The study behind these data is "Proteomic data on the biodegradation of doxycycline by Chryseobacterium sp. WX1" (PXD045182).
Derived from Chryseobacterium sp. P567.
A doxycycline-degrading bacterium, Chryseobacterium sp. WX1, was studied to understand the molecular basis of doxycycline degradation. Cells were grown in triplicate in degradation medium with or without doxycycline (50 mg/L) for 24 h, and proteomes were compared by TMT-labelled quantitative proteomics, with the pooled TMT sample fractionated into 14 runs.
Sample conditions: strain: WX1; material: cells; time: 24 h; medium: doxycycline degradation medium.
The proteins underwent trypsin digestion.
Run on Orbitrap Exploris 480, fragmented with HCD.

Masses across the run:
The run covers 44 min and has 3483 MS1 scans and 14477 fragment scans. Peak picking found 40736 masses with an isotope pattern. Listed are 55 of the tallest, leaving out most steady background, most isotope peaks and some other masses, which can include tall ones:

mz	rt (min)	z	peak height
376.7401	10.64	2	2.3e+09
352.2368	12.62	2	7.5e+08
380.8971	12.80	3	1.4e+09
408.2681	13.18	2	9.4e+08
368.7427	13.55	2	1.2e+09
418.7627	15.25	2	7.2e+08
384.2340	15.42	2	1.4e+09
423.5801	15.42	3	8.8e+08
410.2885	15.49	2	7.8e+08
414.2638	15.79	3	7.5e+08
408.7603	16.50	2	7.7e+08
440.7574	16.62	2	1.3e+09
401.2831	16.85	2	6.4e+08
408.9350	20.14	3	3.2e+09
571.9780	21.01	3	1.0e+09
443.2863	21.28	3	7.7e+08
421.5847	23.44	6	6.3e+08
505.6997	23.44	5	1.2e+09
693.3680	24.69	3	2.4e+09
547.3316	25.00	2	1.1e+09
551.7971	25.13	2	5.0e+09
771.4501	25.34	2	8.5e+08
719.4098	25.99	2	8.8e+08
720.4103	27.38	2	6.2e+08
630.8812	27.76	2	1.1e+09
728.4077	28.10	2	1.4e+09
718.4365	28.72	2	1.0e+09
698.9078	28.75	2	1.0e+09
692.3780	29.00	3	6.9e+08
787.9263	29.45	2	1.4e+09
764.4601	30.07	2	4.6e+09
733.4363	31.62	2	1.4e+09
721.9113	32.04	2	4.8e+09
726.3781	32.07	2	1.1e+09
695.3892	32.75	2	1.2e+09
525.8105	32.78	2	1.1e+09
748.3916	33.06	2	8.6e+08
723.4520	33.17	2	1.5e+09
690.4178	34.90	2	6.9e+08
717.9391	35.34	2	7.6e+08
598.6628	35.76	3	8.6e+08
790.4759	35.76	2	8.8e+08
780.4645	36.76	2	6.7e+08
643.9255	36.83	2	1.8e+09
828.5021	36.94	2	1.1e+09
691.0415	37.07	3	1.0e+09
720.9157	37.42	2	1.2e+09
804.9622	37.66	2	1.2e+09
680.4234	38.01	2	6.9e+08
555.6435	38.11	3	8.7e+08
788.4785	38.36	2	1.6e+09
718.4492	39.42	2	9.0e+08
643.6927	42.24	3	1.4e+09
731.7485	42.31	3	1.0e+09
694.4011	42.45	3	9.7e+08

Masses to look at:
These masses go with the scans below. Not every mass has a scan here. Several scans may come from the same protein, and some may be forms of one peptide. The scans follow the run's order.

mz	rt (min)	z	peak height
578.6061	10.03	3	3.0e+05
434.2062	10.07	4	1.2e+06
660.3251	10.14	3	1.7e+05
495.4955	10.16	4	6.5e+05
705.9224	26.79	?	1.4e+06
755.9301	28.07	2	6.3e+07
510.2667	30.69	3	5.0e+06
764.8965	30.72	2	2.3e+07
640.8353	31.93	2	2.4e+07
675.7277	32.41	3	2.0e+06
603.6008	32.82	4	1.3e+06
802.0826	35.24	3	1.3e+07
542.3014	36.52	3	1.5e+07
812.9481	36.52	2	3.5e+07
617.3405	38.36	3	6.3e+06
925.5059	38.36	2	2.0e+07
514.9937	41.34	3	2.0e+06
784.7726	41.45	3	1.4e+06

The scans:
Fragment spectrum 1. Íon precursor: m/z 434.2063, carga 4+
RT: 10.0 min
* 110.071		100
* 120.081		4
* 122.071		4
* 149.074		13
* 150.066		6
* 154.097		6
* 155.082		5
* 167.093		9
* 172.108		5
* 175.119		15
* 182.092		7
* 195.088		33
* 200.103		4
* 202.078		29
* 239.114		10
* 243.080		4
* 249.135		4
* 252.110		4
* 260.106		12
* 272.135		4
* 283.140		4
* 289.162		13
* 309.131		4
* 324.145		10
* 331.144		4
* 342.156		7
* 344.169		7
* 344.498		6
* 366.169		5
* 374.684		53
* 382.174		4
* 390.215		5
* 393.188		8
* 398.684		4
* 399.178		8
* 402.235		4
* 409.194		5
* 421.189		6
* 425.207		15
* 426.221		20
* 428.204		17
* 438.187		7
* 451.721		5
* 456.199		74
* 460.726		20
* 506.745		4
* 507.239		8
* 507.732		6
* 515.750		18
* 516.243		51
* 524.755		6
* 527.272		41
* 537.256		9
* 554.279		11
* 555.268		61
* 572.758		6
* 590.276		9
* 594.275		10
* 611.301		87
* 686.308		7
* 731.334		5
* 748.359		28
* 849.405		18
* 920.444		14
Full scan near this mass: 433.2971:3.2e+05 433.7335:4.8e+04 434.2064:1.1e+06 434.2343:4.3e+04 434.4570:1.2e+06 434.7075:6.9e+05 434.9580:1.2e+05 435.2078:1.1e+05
Possible sequences:
* HGFGGVMQATHGQHNR: confident, 99%
Ion assignments: 175.119 y1; 289.162 y2; 426.221 y3; 554.279 y4; 611.301 y5; 748.359 y6; 374.684 y6 2+; 849.405 y7; 425.207 y7 2+; 920.444 y8; 460.726 y8 2+; 524.755 y9 2+; 590.276 y10 2+; 195.088 b2; 342.156 b3; 399.178 b4; 456.199 b5; 555.268 b6; 686.308 b7; 272.135 y2-NH3; 409.194 y3-NH3; 594.275 y5-NH3; 731.334 y6-NH3; 366.169 y6-NH3 2+; 451.721 y8-H2O 2+; 515.750 y9-H2O 2+; 516.243 y9-NH3 2+; 324.145 b3-H2O; 438.187 b5-H2O; 537.256 b6-H2O; 398.684 b8-H2O 2+; 167.093 a2; 428.204 a5; 527.272 a6; 172.108 QA-CO internal; 200.103 QA internal; 239.114 TH internal; 252.110 HN internal; 260.106 MQ internal; 331.144 MQA internal; 110.071 Imm-H; 120.081 Imm-F

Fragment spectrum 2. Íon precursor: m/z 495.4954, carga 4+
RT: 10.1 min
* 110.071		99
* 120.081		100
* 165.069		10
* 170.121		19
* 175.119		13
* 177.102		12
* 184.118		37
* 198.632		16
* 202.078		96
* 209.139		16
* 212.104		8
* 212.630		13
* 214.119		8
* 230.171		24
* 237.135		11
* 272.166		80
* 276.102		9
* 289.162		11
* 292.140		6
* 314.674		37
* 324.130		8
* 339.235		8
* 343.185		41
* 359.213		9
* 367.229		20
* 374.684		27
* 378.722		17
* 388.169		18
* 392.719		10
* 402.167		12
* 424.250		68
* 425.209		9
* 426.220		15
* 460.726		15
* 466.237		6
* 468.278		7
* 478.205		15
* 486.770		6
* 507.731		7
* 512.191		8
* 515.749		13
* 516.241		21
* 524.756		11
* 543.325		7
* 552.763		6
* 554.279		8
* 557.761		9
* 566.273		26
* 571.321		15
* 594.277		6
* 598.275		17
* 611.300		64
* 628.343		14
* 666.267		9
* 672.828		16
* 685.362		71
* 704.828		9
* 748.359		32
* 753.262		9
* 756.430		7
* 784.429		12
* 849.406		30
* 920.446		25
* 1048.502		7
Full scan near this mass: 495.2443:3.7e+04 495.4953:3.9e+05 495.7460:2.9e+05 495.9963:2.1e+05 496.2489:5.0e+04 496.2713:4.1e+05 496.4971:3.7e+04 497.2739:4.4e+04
Relative to scan 1, this peptide measures about 245.16 Da heavier. Recurring here: that scan's y5, y6, y6 2+, y7, y7 2+, y8, y8 2+ and y9 2+.
Possible sequences:
* (+229.16)-HGFGGVM(+15.99)QATHGQHNR: confident, 99%
Ion assignments: 175.119 y1; 289.162 y2; 426.220 y3; 554.279 y4; 611.300 y5; 748.359 y6; 374.684 y6 2+; 849.406 y7; 425.209 y7 2+; 920.446 y8; 460.726 y8 2+; 1048.502 y9; 524.756 y9 2+; 598.275 y10 2+; 704.828 y13 2+; 367.229 b1; 184.118 b1 2+; 424.250 b2; 212.630 b2 2+; 571.321 b3; 628.343 b4; 314.674 b4 2+; 685.362 b5; 343.185 b5 2+; 784.429 b6; 392.719 b6 2+; 466.237 b7 2+; 594.277 y5-NH3; 515.749 y9-H2O 2+; 516.241 y9-NH3 2+; 566.273 y10-CH4SO 2+; 672.828 y13-CH4SO 2+; 339.235 a1; 543.325 a3; 756.430 a6; 214.119 GGV internal; 276.102 M(+15.99)Q internal; 110.071 Imm-H; 120.081 Imm-F; 230.171 intact tag

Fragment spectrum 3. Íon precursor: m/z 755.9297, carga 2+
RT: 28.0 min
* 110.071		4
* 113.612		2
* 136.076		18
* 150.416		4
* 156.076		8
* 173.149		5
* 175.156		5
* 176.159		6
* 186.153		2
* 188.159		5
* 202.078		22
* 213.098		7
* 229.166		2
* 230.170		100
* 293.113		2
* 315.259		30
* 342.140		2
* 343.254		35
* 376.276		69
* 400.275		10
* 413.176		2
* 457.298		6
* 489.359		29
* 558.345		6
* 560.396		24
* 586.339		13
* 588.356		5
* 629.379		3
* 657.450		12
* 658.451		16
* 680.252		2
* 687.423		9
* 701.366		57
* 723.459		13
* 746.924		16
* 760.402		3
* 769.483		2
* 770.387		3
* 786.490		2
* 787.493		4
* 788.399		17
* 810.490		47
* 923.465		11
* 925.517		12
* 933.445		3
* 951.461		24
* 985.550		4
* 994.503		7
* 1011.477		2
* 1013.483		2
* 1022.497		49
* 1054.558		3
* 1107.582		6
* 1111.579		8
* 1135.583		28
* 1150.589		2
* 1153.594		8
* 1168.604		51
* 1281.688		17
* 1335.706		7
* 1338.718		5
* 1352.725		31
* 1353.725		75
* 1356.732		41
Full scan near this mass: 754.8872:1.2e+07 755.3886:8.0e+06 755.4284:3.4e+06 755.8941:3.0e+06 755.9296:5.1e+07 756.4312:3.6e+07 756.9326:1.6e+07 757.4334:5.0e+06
Possible sequences:
* (+229.16)-IGGEDSYAIK(+229.16): confident, 99%
Ion assignments: 376.276 y1; 489.359 y2; 560.396 y3; 723.459 y4; 810.490 y5; 925.517 y6; 1054.558 y7; 1111.579 y8; 1168.604 y9; 343.254 b1; 400.275 b2; 457.298 b3; 586.339 b4; 701.366 b5; 788.399 b6; 951.461 b7; 1022.497 b8; 1135.583 b9; 1150.589 y9-H2O; 770.387 b6-H2O; 933.445 b7-H2O; 315.259 a1; 558.345 a4; 760.402 a6; 923.465 a7; 994.503 a8; 1107.582 a9; 746.924 precursor-H2O 2+; 136.076 Imm-Y; 230.170 intact tag

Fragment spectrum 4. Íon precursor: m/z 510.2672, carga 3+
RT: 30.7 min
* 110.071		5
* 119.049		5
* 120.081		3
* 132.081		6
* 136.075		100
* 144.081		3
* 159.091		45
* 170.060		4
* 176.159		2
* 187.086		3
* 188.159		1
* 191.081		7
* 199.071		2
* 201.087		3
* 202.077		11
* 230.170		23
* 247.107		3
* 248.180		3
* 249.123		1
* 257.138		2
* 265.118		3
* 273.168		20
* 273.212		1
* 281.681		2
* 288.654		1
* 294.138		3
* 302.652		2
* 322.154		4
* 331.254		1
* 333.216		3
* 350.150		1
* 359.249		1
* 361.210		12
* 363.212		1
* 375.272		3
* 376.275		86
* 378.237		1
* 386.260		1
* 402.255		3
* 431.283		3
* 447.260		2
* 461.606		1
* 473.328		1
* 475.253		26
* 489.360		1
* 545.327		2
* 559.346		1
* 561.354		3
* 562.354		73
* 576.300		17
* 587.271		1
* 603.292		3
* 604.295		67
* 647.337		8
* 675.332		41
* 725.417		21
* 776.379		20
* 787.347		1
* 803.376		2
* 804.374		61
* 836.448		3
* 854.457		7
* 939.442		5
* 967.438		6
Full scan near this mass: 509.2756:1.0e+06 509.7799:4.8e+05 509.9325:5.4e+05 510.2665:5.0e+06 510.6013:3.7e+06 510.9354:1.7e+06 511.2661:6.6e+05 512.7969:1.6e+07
Possible sequences:
* (+229.16)-MNEAEYWK(+229.16): confident, 99%
Ion assignments: 376.275 y1; 562.354 y2; 281.681 y2 2+; 725.417 y3; 363.212 y3 2+; 854.457 y4; 361.210 b1; 475.253 b2; 604.295 b3; 675.332 b4; 804.374 b5; 967.438 b6; 359.249 y1-NH3; 545.327 y2-NH3; 273.168 y2-NH3 2+; 836.448 y4-H2O; 587.271 b3-NH3; 787.347 b5-NH3; 333.216 a1; 447.260 a2; 576.300 a3; 647.337 a4; 776.379 a5; 939.442 a6; 201.087 EA internal; 322.154 YW-CO internal; 350.150 YW internal; 136.075 Imm-Y; 159.091 Imm-W; 230.170 intact tag

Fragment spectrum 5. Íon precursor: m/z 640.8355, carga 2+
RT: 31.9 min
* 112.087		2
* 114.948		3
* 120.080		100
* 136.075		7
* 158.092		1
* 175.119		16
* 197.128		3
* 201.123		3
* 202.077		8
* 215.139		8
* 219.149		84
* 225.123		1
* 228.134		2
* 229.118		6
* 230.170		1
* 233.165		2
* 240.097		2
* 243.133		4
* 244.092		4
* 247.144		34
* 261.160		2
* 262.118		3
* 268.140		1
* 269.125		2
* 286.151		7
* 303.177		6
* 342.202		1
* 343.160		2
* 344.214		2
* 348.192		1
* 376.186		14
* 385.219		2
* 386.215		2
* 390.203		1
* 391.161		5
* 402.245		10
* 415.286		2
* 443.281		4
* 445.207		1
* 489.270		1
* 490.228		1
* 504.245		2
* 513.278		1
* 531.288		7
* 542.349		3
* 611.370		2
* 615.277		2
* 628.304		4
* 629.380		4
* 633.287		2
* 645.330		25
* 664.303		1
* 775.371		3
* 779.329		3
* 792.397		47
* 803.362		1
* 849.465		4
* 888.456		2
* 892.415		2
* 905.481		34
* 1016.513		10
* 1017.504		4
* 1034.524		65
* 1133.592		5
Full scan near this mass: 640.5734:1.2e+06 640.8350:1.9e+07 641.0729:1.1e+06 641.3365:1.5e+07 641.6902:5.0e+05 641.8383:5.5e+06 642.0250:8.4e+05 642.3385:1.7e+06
Possible sequences:
* FVELFNEVQR: confident, 99%
Ion assignments: 175.119 y1; 303.177 y2; 402.245 y3; 531.288 y4; 645.330 y5; 792.397 y6; 905.481 y7; 1034.524 y8; 1133.592 y9; 247.144 b2; 376.186 b3; 489.270 b4; 158.092 y1-NH3; 286.151 y2-NH3; 385.219 y3-NH3; 513.278 y4-H2O; 628.304 y5-NH3; 775.371 y6-NH3; 888.456 y7-NH3; 1016.513 y8-H2O; 1017.504 y8-NH3; 219.149 a2; 348.192 a3; 201.123 VE-CO internal; 215.139 EL-CO internal; 225.123 EL-H2O internal; 228.134 VQ internal; 229.118 VE internal; 233.165 LF-CO internal; 243.133 EL internal; 244.092 NE internal; 261.160 LF internal; 262.118 FN internal; 342.202 VEL internal; 343.160 NEV internal; 390.203 ELF internal; 391.161 FNE internal; 490.228 FNEV internal; 504.245 ELFN internal; 112.087 Imm-R-NH3; 120.080 Imm-F

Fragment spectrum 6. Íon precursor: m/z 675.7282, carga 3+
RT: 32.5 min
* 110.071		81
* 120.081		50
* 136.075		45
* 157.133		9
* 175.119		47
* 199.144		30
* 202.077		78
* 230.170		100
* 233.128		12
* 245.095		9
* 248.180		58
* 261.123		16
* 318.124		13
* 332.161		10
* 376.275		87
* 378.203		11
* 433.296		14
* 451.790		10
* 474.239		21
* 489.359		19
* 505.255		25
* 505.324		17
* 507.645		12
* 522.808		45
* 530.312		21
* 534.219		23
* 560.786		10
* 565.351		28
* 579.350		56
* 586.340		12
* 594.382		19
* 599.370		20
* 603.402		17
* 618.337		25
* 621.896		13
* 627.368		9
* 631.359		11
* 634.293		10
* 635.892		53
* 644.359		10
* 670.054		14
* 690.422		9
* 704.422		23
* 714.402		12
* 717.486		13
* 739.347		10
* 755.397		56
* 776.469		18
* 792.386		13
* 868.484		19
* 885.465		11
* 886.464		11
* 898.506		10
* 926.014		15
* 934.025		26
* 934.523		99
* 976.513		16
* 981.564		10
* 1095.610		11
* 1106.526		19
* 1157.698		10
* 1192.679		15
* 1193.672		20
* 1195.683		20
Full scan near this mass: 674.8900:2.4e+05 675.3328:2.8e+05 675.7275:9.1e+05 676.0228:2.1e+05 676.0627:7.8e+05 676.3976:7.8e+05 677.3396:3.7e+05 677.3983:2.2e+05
Possible sequences:
* (+229.16)-EDK(+229.16)VNLIHIAVC(+57.02)R: confident, 99%
Ion assignments: 175.119 y1; 505.255 y4; 618.337 y5; 755.397 y6; 378.203 y6 2+; 868.484 y7; 981.564 y8; 1095.610 y9; 776.469 y11 2+; 474.239 b2; 522.808 b5 2+; 1157.698 b6; 579.350 b6 2+; 635.892 b7 2+; 704.422 b8 2+; 318.124 y2-NH3; 670.054 precursor-NH3 3+; 110.071 Imm-H; 230.170 intact tag

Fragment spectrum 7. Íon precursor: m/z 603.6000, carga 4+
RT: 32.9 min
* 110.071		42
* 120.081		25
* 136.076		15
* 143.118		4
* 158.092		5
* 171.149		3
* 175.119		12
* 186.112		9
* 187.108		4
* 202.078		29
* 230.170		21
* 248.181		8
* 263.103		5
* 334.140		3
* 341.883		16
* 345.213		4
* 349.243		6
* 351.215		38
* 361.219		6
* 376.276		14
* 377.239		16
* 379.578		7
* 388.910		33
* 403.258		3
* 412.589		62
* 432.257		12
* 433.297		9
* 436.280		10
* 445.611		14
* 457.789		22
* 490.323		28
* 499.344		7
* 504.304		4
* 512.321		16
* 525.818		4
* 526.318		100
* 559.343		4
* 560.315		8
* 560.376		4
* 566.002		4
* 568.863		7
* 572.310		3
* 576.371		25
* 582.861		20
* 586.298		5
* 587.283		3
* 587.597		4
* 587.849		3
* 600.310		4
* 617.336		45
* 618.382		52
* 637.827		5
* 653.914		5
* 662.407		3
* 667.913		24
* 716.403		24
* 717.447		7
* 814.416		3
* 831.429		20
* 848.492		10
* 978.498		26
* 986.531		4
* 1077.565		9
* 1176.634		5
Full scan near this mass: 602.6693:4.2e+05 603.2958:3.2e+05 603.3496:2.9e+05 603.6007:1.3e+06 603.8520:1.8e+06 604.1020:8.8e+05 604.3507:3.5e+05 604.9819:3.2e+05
Possible sequences:
* (+229.16)-EK(+229.16)PTHLAVVFDVGQASVR: confident, 99%
Ion assignments: 175.119 y1; 361.219 y3; 432.257 y4; 560.315 y5; 617.336 y6; 716.403 y7; 831.429 y8; 978.498 y9; 1077.565 y10; 1176.634 y11; 457.789 b4 2+; 526.318 b5 2+; 351.215 b5 3+; 582.861 b6 2+; 388.910 b6 3+; 618.382 b7 2+; 412.589 b7 3+; 667.913 b8 2+; 445.611 b8 3+; 717.447 b9 2+; 848.492 b11 2+; 566.002 b11 3+; 158.092 y1-NH3; 600.310 y6-NH3; 187.108 SV internal; 263.103 FD internal; 110.071 Imm-H; 120.081 Imm-F; 230.170 intact tag

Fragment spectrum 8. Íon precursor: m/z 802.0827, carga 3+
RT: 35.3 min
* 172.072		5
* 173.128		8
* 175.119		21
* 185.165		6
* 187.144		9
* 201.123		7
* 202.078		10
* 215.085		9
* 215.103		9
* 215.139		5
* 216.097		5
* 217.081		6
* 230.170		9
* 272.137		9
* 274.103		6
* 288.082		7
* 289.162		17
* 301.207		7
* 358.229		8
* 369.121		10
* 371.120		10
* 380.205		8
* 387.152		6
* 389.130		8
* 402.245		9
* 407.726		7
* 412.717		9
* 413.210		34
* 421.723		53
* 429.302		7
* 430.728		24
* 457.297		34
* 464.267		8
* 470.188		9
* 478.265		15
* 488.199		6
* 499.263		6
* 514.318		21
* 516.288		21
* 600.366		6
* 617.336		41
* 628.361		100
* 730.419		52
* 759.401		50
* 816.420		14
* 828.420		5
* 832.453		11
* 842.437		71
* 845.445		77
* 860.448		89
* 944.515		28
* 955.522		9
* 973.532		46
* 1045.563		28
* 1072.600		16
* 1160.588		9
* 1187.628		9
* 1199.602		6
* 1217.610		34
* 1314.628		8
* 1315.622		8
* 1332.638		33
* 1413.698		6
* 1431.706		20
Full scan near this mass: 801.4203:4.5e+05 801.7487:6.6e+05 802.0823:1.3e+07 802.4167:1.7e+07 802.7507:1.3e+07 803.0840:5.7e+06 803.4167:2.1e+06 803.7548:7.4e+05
Possible sequences:
* (+229.16)-AGVGNMTIVDGDTVDITNINR: confident, 99%
Ion assignments: 175.119 y1; 289.162 y2; 402.245 y3; 516.288 y4; 617.336 y5; 730.419 y6; 845.445 y7; 944.515 y8; 1045.563 y9; 1160.588 y10; 1217.610 y11; 1332.638 y12; 1431.706 y13; 301.207 b1; 358.229 b2; 457.297 b3; 514.318 b4; 628.361 b5; 759.401 b6; 860.448 b7; 973.532 b8; 1072.600 b9; 1187.628 b10; 272.137 y2-NH3; 499.263 y4-NH3; 828.420 y7-NH3; 1199.602 y11-H2O; 1314.628 y12-H2O; 1315.622 y12-NH3; 1413.698 y13-H2O; 842.437 b7-H2O; 955.522 b8-H2O; 429.302 a3; 600.366 a5; 832.453 a7; 172.072 GN internal; 173.128 TV-CO internal; 187.144 TI-CO internal; 201.123 TV internal; 215.103 VD internal; 215.139 TI internal; 216.097 TN internal; 217.081 DT internal; 274.103 GDT internal; 288.082 DGD internal; 387.152 VDGD internal; 389.130 DGDT internal; 230.170 intact tag

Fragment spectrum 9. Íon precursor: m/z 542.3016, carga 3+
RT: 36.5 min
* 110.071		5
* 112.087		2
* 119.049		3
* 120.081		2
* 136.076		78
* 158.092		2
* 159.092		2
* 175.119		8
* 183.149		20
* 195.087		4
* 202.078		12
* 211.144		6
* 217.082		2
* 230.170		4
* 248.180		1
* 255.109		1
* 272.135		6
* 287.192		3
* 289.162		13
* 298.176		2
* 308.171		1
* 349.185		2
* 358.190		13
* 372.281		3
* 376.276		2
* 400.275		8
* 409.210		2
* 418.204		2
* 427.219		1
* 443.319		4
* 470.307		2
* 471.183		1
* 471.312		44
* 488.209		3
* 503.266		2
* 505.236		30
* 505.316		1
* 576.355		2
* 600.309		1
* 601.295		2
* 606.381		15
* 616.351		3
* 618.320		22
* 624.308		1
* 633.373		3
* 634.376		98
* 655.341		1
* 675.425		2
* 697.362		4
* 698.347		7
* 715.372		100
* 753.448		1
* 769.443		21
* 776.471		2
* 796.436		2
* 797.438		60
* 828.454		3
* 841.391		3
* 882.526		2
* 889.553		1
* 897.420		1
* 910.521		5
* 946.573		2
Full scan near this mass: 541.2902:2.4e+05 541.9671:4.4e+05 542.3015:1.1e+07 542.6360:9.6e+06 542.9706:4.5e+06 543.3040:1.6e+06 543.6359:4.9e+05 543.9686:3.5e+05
Possible sequences:
* (+229.16)-GLAYYIPLSENR: confident, 99%
Ion assignments: 175.119 y1; 289.162 y2; 418.204 y3; 505.236 y4; 618.320 y5; 715.372 y6; 358.190 y6 2+; 828.454 y7; 409.210 y10 3+; 287.192 b1; 400.275 b2; 471.312 b3; 634.376 b4; 797.438 b5; 910.521 b6; 158.092 y1-NH3; 272.135 y2-NH3; 488.209 y4-NH3; 600.309 y5-H2O; 601.295 y5-NH3; 697.362 y6-H2O; 698.347 y6-NH3; 349.185 y6-H2O 2+; 372.281 a2; 443.319 a3; 606.381 a4; 769.443 a5; 882.526 a6; 183.149 IP-CO internal; 211.144 IP internal; 217.082 SE internal; 298.176 PLS internal; 427.219 PLSE internal; 112.087 Imm-R-NH3; 136.076 Imm-Y; 230.170 intact tag

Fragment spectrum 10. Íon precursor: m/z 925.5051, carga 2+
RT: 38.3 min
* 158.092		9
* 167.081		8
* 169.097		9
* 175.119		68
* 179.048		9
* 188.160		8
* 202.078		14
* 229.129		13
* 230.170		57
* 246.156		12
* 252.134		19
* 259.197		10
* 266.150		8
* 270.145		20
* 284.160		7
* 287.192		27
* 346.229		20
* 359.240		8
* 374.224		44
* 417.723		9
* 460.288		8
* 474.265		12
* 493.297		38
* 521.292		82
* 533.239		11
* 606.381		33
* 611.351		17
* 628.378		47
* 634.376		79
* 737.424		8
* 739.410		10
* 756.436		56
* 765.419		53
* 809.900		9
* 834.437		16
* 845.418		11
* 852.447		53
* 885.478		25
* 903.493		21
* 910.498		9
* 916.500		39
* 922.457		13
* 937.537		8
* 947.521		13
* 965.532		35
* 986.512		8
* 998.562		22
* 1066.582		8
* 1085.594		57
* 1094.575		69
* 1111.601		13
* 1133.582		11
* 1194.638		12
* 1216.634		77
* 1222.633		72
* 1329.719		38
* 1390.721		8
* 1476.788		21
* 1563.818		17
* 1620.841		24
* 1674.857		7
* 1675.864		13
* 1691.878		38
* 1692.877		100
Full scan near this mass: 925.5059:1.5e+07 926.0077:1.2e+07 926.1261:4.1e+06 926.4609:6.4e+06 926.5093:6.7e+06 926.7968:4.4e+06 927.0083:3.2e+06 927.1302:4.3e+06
Possible sequences:
* (+229.16)-GSFIMSLEQPATIAR: confident, 99%
Ion assignments: 175.119 y1; 246.156 y2; 359.240 y3; 460.288 y4; 628.378 y6; 756.436 y7; 885.478 y8; 998.562 y9; 1085.594 y10; 1216.634 y11; 1329.719 y12; 1476.788 y13; 1563.818 y14; 287.192 b1; 374.224 b2; 521.292 b3; 634.376 b4; 765.419 b5; 852.447 b6; 965.532 b7; 1094.575 b8; 1222.633 b9; 1390.721 b11; 158.092 y1-NH3; 229.129 y2-NH3; 611.351 y6-NH3; 739.410 y7-NH3; 834.437 b6-H2O; 947.521 b7-H2O; 259.197 a1; 346.229 a2; 493.297 a3; 606.381 a4; 737.424 a5; 937.537 a7; 1066.582 a8; 1194.638 a9; 916.500 precursor-H2O 2+; 169.097 PA internal; 252.134 PAT-H2O internal; 270.145 PAT internal; 230.170 intact tag

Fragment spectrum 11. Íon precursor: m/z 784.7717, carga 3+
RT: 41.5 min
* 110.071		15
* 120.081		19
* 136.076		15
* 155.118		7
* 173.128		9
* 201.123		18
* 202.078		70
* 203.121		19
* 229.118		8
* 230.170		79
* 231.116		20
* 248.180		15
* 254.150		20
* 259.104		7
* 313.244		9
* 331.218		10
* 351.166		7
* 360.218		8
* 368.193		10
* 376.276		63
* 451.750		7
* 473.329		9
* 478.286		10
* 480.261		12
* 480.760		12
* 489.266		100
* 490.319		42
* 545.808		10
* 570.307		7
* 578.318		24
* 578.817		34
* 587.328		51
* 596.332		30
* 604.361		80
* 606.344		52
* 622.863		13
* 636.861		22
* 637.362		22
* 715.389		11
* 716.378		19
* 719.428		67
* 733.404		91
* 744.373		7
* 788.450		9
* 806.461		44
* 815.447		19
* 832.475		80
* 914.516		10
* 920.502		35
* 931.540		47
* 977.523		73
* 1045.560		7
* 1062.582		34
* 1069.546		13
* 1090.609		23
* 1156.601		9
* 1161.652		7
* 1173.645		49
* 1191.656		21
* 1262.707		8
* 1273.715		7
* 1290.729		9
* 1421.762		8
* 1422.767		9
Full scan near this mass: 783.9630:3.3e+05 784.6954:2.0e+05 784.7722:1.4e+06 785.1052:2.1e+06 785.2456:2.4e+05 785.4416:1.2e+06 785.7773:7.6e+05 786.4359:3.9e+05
Possible sequences:
* (+229.16)-TFQLSNGLTVMVVENNK(+229.16): confident, 99%
Ion assignments: 376.276 y1; 490.319 y2; 604.361 y3; 733.404 y4; 832.475 y5; 931.540 y6; 1062.582 y7; 1161.652 y8; 1262.707 y9; 331.218 b1; 478.286 b2; 606.344 b3; 719.428 b4; 806.461 b5; 920.502 b6; 977.523 b7; 1090.609 b8; 1191.656 b9; 1290.729 b10; 1421.762 b11; 715.389 y4-H2O; 716.378 y4-NH3; 815.447 y5-NH3; 914.516 y6-NH3; 1045.560 y7-NH3; 788.450 b5-H2O; 1173.645 b9-H2O; 173.128 LS-CO internal; 201.123 LS internal; 203.121 VM-CO internal; 229.118 VE internal; 231.116 VM internal; 259.104 SNG internal; 120.081 Imm-F; 230.170 intact tag; 1422.767 b11 isotope

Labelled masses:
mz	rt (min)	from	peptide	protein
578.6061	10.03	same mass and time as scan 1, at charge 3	HGFGGVMQATHGQHNR	rplC
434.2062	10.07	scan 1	HGFGGVMQATHGQHNR	rplC
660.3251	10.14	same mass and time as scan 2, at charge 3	(+229.16)-HGFGGVM(+15.99)QATHGQHNR	rplC
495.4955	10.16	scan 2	(+229.16)-HGFGGVM(+15.99)QATHGQHNR	rplC
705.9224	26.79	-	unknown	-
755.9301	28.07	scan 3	(+229.16)-IGGEDSYAIK(+229.16)	Insulinase family protein (A0A411DQ42)
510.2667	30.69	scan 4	(+229.16)-MNEAEYWK(+229.16)	Uncharacterized protein (A0A411DRC7)
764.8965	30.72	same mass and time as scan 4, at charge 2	(+229.16)-MNEAEYWK(+229.16)	Uncharacterized protein (A0A411DRC7)
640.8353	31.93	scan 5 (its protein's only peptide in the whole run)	FVELFNEVQR	Uncharacterized protein (A0A1Z3W050) (rests on one peptide)
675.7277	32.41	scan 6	(+229.16)-EDK(+229.16)VNLIHIAVC(+57.02)R	Uncharacterized protein (A0A411DRC7)
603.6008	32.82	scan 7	(+229.16)-EK(+229.16)PTHLAVVFDVGQASVR	polA
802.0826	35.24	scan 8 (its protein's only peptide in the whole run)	(+229.16)-AGVGNMTIVDGDTVDITNINR	tRNA threonylcarbamoyladenosine dehydratase (A0A411DP68) (rests on one peptide)
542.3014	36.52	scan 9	(+229.16)-GLAYYIPLSENR	polA
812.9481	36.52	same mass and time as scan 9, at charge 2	(+229.16)-GLAYYIPLSENR	polA
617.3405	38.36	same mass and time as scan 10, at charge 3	(+229.16)-GSFIMSLEQPATIAR	a variant or close relative of Insulinase family protein (A0A411DQ42)
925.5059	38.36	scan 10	(+229.16)-GSFIMSLEQPATIAR	a variant or close relative of Insulinase family protein (A0A411DQ42)
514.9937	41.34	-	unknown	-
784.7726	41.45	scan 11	(+229.16)-TFQLSNGLTVMVVENNK(+229.16)	Insulinase family protein (A0A411DQ42)

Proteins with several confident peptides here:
- Scans 3, 10 and 11: 3 peptides of Insulinase family protein (EU348_15440, A0A411DQ42, Chryseobacterium indologenes) or of its close relatives.
- Scans 4 and 6: 2 peptides of Uncharacterized protein (EU348_17760, A0A411DRC7, Chryseobacterium indologenes). These scans cover residues 1-8 and 48-60 of its 112 residues.
- Scans 7 and 9: 2 peptides of DNA polymerase I (polA, A0A411DN72, Chryseobacterium indologenes). These scans cover residues 55-72 and 400-411 of its 944 residues.